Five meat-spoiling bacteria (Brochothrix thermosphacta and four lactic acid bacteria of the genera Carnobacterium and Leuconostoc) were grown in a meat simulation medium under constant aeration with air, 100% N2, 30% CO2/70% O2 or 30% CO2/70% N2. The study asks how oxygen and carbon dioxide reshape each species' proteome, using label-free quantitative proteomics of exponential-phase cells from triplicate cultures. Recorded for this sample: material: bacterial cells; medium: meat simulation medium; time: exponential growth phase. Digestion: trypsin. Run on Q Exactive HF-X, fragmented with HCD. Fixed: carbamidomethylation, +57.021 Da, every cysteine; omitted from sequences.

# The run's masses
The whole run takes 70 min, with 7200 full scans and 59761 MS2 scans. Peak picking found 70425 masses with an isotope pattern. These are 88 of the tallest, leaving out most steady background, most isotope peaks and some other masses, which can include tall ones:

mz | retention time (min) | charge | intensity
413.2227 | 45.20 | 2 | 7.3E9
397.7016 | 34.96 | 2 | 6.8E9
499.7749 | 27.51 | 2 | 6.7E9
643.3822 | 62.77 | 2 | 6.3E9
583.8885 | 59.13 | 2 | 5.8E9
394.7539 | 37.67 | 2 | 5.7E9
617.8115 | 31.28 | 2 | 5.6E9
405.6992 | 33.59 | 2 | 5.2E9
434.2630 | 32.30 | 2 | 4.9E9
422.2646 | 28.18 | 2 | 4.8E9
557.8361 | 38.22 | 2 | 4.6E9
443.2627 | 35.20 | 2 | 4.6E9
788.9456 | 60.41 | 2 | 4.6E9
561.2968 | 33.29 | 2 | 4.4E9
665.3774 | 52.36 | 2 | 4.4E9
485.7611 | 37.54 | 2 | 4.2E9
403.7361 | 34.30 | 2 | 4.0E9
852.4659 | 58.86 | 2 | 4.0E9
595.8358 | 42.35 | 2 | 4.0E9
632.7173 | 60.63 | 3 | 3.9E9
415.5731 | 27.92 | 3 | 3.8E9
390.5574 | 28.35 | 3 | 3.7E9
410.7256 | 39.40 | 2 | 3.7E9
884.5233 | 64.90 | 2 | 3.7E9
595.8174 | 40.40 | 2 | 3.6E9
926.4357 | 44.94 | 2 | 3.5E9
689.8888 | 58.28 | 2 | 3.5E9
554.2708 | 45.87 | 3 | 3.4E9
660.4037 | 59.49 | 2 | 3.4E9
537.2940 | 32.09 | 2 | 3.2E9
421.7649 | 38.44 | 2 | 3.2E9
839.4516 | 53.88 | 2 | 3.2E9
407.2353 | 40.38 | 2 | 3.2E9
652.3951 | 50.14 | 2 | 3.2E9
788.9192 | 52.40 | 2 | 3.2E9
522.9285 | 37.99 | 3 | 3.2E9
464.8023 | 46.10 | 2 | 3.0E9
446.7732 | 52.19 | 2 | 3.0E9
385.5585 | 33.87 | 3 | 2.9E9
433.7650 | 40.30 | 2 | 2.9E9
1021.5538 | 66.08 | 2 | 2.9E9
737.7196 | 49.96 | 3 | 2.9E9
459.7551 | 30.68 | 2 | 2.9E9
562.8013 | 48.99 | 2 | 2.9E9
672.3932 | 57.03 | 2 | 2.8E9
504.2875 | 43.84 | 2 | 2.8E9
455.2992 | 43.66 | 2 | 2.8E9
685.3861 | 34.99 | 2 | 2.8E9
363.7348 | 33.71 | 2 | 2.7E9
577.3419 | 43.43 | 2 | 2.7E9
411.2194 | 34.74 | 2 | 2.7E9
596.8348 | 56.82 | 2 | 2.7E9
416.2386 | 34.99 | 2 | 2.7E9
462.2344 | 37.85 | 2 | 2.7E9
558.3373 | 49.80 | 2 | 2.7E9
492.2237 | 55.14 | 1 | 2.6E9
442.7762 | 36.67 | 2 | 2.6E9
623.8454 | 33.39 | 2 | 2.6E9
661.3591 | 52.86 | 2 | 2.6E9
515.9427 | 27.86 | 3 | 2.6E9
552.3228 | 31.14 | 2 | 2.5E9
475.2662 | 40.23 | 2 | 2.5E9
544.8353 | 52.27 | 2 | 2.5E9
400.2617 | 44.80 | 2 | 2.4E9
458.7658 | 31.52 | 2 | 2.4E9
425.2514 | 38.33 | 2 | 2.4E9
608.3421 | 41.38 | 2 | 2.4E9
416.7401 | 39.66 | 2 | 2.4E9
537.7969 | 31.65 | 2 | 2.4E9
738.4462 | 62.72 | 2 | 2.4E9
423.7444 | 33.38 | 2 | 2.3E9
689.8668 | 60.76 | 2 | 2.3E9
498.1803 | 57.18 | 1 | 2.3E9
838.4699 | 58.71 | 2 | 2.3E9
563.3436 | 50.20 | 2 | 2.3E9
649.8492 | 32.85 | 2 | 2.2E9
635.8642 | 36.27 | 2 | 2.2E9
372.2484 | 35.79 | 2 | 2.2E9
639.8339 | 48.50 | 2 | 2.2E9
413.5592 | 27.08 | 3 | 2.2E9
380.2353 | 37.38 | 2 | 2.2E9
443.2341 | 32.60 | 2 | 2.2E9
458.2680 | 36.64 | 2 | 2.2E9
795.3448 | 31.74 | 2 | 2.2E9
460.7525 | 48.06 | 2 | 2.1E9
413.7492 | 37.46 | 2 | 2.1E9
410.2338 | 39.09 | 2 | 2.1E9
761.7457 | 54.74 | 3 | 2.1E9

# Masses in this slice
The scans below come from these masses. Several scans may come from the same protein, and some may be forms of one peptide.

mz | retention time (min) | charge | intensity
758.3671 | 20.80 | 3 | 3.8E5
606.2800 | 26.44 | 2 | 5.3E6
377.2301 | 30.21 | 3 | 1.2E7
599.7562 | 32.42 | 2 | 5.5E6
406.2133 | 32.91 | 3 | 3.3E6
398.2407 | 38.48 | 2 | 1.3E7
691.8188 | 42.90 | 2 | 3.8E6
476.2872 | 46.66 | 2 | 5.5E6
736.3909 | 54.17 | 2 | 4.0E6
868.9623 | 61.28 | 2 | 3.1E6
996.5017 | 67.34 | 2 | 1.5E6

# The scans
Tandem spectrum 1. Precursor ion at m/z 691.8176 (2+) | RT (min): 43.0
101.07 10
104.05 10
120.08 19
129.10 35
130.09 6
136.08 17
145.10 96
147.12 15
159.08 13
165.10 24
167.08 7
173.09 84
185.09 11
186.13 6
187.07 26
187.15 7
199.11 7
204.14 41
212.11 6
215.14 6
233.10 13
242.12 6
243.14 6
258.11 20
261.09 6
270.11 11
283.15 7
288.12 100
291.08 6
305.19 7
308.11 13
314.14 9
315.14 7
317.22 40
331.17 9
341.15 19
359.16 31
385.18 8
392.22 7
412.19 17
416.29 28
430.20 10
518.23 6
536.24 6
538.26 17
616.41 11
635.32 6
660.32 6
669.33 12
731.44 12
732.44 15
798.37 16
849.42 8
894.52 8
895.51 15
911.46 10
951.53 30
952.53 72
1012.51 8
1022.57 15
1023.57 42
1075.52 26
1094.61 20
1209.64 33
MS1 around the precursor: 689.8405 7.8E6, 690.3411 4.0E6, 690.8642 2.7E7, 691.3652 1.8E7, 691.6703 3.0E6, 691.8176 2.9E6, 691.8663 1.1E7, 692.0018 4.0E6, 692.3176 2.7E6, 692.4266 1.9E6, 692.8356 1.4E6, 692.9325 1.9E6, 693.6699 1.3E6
Assignment: FCPECGVDLTGK
How sure: strong
Other candidates: nothing close
From: Uncharacterized protein (CNY62_00430, A0A1D2L5Z1)
Annotated peaks: 120.08 [F immonium] | 129.10 [y1-H2O] | 130.09 [y1-NH3] | 147.12 [y1] | 186.13 [y2-H2O] | 204.14 [y2] | 305.19 [y3] | 308.11 [b2] | 538.26 [y10++] | 849.42 [y8] | 1075.52 [y10]
Likely also present: TADAAGYDTVVLGK [z=2] - 173.09 [b2] | 288.12 [b3] | 317.22 [y3] | 359.16 [b4] | 416.29 [y4] | 430.20 [b5] | 616.41 [y6] | 731.44 [y7] | 951.53 [y9] | 1022.57 [y10]

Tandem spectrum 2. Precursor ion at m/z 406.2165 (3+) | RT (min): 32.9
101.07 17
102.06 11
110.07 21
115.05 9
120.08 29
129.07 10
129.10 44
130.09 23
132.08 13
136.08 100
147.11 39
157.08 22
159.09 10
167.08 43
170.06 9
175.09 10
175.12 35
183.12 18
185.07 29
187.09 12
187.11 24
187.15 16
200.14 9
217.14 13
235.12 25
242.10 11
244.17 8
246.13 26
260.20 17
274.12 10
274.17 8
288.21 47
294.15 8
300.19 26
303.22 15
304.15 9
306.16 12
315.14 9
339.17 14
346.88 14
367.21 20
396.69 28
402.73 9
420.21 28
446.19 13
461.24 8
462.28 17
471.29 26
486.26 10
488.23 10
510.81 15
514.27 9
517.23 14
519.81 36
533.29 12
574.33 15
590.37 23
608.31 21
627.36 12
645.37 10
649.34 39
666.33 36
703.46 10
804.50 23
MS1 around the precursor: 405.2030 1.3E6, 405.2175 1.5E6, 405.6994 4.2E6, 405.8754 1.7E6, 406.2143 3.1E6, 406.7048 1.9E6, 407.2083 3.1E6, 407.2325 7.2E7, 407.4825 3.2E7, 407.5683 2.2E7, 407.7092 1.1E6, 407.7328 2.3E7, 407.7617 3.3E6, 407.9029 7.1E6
Assignment: EVRPSDLNMR
How sure: strong
Other candidates: nothing close
From: ArpU family transcriptional regulator (CNY62_01490, A0A1D2KDZ0)
Annotated peaks: 102.06 [a1] | 175.12 [y1] | 306.16 [y2] | 367.21 [b3-H2O] | 420.21 [y3] | 533.29 [y4] | 666.33 [b6-H2O]

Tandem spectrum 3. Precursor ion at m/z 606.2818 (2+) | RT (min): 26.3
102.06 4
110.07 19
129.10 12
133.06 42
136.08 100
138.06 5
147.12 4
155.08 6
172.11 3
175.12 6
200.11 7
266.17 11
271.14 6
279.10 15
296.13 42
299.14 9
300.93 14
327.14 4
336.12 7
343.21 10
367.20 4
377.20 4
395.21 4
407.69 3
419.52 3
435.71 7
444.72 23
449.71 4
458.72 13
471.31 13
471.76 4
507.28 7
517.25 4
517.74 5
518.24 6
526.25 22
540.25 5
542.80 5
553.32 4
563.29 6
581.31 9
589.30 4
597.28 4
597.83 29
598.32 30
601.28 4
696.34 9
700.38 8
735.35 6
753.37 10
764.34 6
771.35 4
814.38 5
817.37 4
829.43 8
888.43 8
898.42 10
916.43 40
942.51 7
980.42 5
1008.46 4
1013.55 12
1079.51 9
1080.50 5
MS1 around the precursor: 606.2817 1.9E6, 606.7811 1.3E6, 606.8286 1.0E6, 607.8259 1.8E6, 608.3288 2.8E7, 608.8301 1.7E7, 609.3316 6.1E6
Assignment: HKESVN(deam)GYYN
How sure: very strong
Other candidates: nothing close
From: DUF2089 domain-containing protein (CNY62_01400, A0A1D2KSX0)
Annotated peaks: 102.06 [E immonium] | 110.07 [H immonium] | 133.06 [y1] | 136.08 [Y immonium] | 266.17 [b2] | 279.10 [y2-NH3] | 296.13 [y2] | 299.14 [internal YY-CO] | 327.14 [internal YY] | 336.12 [internal N(deam)GY] | 377.20 [b3-H2O] | 395.21 [b3] | 449.71 [b8-H2O++] | 458.72 [b8++] | 540.25 [b9++] | 553.32 [a5] | 581.31 [b5] | 597.28 [precursor-H2O++] | 696.34 [b6] | 735.35 [b7-H2O] | 753.37 [b7] | 888.43 [a8] | 898.42 [b8-H2O] | 916.43 [b8] | 1079.51 [b9]

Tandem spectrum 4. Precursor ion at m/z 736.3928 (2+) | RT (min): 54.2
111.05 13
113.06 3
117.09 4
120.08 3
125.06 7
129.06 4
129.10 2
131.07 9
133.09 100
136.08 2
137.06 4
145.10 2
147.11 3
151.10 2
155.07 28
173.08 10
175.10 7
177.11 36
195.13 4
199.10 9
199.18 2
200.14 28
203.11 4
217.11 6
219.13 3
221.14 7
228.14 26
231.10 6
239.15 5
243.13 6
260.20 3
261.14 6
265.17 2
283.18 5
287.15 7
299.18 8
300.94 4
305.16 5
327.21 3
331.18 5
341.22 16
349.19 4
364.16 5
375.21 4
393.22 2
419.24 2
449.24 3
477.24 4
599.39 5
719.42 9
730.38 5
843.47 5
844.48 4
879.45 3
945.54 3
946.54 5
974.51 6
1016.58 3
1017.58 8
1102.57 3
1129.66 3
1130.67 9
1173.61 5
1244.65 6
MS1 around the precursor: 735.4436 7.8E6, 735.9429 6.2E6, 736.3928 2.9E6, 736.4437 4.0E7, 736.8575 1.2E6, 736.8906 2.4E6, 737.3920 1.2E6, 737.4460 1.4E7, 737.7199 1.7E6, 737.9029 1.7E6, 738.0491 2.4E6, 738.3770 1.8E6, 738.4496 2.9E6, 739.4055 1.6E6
Assignment: NIAAQMLSDINGPK
How sure: very strong
Other candidates: nothing close
From: Uncharacterized protein (CNY62_00430, A0A1D2L5Z1)
Annotated peaks: 129.10 [y1-H2O] | 147.11 [y1] | 200.14 [a2] | 228.14 [b2] | 283.18 [y3-H2O] | 299.18 [b3] | 730.38 [y7] | 843.47 [y8] | 974.51 [y9] | 1102.57 [y10] | 1173.61 [y11] | 1244.65 [y12]
Likely also present: NLIIATGSTPIEIK [z=2] - 260.20 [y2] | 341.22 [b3] | 599.39 [y5] | 844.48 [y8] | 945.54 [y9] | 1016.58 [y10] | 1129.66 [y11]

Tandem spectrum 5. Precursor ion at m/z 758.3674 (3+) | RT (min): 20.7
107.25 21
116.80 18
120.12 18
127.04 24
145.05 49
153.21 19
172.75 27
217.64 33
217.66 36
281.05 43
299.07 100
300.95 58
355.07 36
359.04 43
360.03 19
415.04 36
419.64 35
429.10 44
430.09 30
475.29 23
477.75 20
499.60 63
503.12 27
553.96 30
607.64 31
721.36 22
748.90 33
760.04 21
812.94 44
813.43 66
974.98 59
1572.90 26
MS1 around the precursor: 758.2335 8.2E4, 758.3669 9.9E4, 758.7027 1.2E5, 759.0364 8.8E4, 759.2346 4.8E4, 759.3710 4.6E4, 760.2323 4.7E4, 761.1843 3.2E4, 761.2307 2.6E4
Assignment: not identified

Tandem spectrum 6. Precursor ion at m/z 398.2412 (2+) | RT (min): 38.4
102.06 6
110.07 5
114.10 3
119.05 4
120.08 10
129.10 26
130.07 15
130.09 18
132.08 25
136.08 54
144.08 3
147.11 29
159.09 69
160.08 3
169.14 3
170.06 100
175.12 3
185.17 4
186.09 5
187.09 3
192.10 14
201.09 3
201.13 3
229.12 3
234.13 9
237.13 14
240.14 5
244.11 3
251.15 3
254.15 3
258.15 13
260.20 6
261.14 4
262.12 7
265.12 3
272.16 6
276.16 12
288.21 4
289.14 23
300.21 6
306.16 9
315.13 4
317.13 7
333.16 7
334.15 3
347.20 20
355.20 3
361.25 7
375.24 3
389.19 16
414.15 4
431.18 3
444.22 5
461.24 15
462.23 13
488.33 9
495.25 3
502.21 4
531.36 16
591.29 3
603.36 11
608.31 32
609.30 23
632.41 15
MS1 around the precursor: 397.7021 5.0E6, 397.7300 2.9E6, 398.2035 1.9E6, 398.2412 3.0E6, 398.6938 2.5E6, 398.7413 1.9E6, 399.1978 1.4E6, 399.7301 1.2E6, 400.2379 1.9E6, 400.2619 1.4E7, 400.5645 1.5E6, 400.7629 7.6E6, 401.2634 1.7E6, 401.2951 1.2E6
Assignment: YTGITLK
How sure: very strong
Other candidates: nothing close
From: Uncharacterized protein (CNY62_00430, A0A1D2L5Z1)
Annotated peaks: 129.10 [y1-H2O] | 130.09 [y1-NH3] | 136.08 [Y immonium] | 147.11 [y1] | 237.13 [a2] | 254.15 [internal TGI-H2O] | 260.20 [y2] | 265.12 [b2] | 272.16 [internal TGI] | 361.25 [y3] | 531.36 [y5] | 632.41 [y6]

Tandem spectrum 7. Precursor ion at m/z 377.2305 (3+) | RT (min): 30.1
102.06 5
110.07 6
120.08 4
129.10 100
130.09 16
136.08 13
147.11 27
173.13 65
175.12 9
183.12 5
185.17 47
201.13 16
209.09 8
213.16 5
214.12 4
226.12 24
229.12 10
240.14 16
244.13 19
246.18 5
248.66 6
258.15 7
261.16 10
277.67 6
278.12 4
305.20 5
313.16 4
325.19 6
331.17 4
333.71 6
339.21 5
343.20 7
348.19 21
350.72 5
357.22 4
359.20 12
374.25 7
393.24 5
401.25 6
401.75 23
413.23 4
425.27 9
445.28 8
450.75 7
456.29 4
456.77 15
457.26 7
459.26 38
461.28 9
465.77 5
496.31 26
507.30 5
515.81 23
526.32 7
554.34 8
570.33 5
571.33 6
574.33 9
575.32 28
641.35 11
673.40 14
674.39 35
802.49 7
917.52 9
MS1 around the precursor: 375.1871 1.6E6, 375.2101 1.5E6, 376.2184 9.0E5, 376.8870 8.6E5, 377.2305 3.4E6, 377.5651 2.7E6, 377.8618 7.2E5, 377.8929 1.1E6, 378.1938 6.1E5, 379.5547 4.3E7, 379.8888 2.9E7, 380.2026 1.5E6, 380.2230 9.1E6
Assignment: VIDKVNISNK
How sure: very strong
Other candidates: nothing close
From: DUF2089 domain-containing protein (CNY62_01400, A0A1D2KSX0)
Annotated peaks: 129.10 [y1-H2O] | 130.09 [y1-NH3] | 147.11 [y1] | 185.17 [a2] | 213.16 [b2] | 244.13 [y2-NH3] | 261.16 [y2] | 331.17 [y3-NH3] | 343.20 [internal DKV] | 348.19 [y3] | 357.22 [internal IDK] | 393.24 [y7-NH3++] | 401.75 [y7++] | 450.75 [y8-NH3++] | 456.29 [b4] | 459.26 [y8++] | 461.28 [y4] | 507.30 [y9-NH3++] | 515.81 [y9++] | 575.32 [y5] | 674.39 [y6] | 802.49 [y7] | 917.52 [y8]
Likely also present: SLEKVEAGAVK [z=3] - 201.13 [b2] | 246.18 [y2] | 374.25 [y4] | 445.28 [y5] | 574.33 [y6] | 673.40 [y7]

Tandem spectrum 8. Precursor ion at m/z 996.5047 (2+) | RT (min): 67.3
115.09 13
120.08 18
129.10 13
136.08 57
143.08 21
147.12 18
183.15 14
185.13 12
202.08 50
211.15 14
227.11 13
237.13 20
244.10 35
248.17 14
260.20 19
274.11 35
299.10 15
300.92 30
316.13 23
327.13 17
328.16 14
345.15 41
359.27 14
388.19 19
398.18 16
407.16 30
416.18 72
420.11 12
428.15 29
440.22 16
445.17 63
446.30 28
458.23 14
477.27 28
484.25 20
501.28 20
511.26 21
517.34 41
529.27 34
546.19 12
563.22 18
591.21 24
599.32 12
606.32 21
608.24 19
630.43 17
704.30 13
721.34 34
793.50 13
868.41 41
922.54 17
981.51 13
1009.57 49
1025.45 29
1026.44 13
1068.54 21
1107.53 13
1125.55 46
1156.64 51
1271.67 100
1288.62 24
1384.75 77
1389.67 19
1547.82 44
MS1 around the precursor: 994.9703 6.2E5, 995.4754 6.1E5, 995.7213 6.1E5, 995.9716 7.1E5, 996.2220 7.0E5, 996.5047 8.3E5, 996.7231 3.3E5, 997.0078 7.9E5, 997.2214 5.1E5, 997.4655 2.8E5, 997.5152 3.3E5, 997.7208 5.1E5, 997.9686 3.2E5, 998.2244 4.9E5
Assignment: SNNEYLDFSEYIASVIK
How sure: strong
Other candidates: nothing close
From: Uncharacterized protein (CNY62_00430, A0A1D2L5Z1)
Annotated peaks: 120.08 [F immonium] | 129.10 [y1-H2O] | 136.08 [Y immonium] | 147.12 [y1] | 185.13 [internal IA] | 202.08 [b2] | 244.10 [internal NE] | 260.20 [y2] | 299.10 [b3-NH3] | 316.13 [b3] | 359.27 [y3] | 407.16 [internal NEY] | 428.15 [b4-NH3] | 445.17 [b4] | 446.30 [y4] | 517.34 [y5] | 591.21 [b5-NH3] | 608.24 [b5] | 630.43 [y6] | 704.30 [b6-NH3] | 793.50 [y7] | 922.54 [y8] | 1009.57 [y9] | 1156.64 [y10] | 1271.67 [y11] | 1384.75 [y12] | 1547.82 [y13]

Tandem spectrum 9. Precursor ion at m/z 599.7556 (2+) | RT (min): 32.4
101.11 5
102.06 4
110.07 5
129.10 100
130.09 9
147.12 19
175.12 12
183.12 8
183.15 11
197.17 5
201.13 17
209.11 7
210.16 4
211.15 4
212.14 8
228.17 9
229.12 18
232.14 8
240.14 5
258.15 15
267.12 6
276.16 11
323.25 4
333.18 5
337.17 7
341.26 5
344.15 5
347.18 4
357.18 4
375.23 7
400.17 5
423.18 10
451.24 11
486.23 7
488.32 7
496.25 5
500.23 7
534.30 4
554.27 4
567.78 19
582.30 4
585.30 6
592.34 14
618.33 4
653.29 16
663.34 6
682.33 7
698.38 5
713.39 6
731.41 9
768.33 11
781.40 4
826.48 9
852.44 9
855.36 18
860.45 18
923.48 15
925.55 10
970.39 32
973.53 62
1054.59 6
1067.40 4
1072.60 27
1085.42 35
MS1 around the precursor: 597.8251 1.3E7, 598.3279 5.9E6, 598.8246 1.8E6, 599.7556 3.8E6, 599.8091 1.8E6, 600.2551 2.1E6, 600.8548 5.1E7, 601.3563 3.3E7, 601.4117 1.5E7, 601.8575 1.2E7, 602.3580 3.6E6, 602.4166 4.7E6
Assignment: IDDSDSDFER
How sure: very strong
Other candidates: nothing close
From: Uncharacterized protein (CNY62_00430, A0A1D2L5Z1)
Annotated peaks: 102.06 [E immonium] | 175.12 [y1] | 201.13 [a2] | 229.12 [b2] | 344.15 [b3] | 451.24 [y3] | 653.29 [y5] | 768.33 [y6] | 855.36 [y7] | 970.39 [y8] | 1067.40 [y9-H2O] | 1085.42 [y9]
Likely also present: M(ox)KAAVWYGEK [z=2] - 147.12 [y1] | 333.18 [y3] | 347.18 [b3] | 496.25 [y4] | 682.33 [y5] | 781.40 [y6] | 852.44 [y7] | 923.48 [y8]

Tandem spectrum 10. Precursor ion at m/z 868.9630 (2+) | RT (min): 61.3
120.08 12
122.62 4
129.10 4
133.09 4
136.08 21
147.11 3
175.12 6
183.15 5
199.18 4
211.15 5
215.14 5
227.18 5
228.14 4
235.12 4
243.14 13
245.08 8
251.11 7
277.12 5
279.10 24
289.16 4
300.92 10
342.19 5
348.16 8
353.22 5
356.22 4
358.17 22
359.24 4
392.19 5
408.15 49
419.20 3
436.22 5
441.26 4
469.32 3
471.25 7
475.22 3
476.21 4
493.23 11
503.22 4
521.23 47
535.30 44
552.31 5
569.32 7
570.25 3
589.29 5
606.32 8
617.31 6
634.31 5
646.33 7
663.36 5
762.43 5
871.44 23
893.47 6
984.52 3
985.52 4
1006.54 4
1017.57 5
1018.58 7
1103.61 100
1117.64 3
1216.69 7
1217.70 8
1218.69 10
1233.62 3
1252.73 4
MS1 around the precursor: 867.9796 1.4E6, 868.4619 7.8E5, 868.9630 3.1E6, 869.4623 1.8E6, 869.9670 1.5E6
Assignment: YDELIPLMVQPGSFK
How sure: very strong
Other candidates: nothing close
From: Uncharacterized protein (CNY62_00430, A0A1D2L5Z1)
Annotated peaks: 120.08 [F immonium] | 129.10 [y1-H2O] | 136.08 [Y immonium] | 147.11 [y1] | 183.15 [internal IP-CO] | 199.18 [internal LI-CO] | 211.15 [internal IP] | 215.14 [internal EL-CO] | 227.18 [internal LI] | 228.14 [internal VQ] | 243.14 [internal EL] | 245.08 [internal DE] | 251.11 [a2] | 279.10 [b2] | 342.19 [internal PLM] | 356.22 [internal ELI] | 358.17 [internal DEL] | 408.15 [b3] | 441.26 [internal PLMV] | 471.25 [internal DELI] | 493.23 [a4] | 503.22 [b4-H2O] | 521.23 [b4] | 535.30 [y5] | 552.31 [y10++] | 569.32 [internal PLMVQ] | 606.32 [a5] | 634.31 [b5] | 646.33 [y6-NH3] | 663.36 [y6] | 762.43 [y7] | 893.47 [y8] | 1006.54 [y9] | 1103.61 [y10] | 1216.69 [y11] | 1217.70 [y11 13C] | 1218.69 [y11 13C2]

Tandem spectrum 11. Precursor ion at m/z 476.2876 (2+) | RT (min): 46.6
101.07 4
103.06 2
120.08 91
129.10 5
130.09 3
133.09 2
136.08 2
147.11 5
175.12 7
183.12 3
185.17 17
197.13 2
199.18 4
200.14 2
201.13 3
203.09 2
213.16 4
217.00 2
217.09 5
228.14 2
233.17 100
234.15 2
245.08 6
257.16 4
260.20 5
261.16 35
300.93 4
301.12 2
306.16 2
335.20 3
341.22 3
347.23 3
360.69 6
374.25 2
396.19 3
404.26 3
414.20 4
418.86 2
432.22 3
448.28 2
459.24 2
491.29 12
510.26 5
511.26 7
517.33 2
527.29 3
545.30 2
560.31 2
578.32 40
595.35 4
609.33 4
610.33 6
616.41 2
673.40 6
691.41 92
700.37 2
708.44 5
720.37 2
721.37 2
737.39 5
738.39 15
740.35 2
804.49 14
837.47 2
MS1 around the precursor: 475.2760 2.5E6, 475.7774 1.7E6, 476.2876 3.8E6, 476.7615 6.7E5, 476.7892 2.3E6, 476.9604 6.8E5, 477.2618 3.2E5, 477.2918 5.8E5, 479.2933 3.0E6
Assignment: FLLSSGSLK
How sure: very strong
Other candidates: nothing close
From: DUF2089 domain-containing protein (CNY62_01400, A0A1D2KSX0)
Annotated peaks: 120.08 [F immonium] | 129.10 [y1-H2O] | 130.09 [y1-NH3] | 147.11 [y1] | 183.12 [internal LS-H2O] | 201.13 [internal LS] | 233.17 [a2] | 260.20 [y2] | 261.16 [b2] | 347.23 [y3] | 374.25 [b3] | 491.29 [y5] | 560.31 [y6-H2O] | 578.32 [y6] | 673.40 [y7-H2O] | 691.41 [y7] | 804.49 [y8]
Likely also present: LVQVGFMR [z=2] - 175.12 [y1] | 213.16 [b2] | 306.16 [y2] | 341.22 [b3] | 510.26 [y4] | 609.33 [y5] | 737.39 [y6]

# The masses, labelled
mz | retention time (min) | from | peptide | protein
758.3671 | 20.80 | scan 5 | unknown | -
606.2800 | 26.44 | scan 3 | HKESVN(deam)GYYN | DUF2089 domain-containing protein (A0A1D2KSX0)
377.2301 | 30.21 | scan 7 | VIDKVNISNK | DUF2089 domain-containing protein (A0A1D2KSX0)
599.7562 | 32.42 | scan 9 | IDDSDSDFER | Uncharacterized protein (A0A1D2L5Z1)
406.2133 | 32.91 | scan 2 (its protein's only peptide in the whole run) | EVRPSDLNMR | ArpU family transcriptional regulator (A0A1D2KDZ0) (rests on one peptide)
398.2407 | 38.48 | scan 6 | YTGITLK | Uncharacterized protein (A0A1D2L5Z1)
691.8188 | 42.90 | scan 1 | FCPECGVDLTGK | Uncharacterized protein (A0A1D2L5Z1)
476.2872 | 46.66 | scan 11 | FLLSSGSLK | DUF2089 domain-containing protein (A0A1D2KSX0)
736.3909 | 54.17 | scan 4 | NIAAQMLSDINGPK | Uncharacterized protein (A0A1D2L5Z1)
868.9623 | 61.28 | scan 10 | YDELIPLMVQPGSFK | Uncharacterized protein (A0A1D2L5Z1)
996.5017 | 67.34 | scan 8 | SNNEYLDFSEYIASVIK | Uncharacterized protein (A0A1D2L5Z1)

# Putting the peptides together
- Scans 1, 4, 6, 8, 9 and 10: 6 peptides of Uncharacterized protein (CNY62_00430, A0A1D2L5Z1). These scans cover residues 62-73, 144-158, 177-190, 414-430, 432-441 and 487-493 of its 516 residues.
- Scans 3, 7 and 11: 3 peptides of DUF2089 domain-containing protein (CNY62_01400, A0A1D2KSX0). These scans cover residues 18-26, 46-55 and 85-94 of its 94 residues.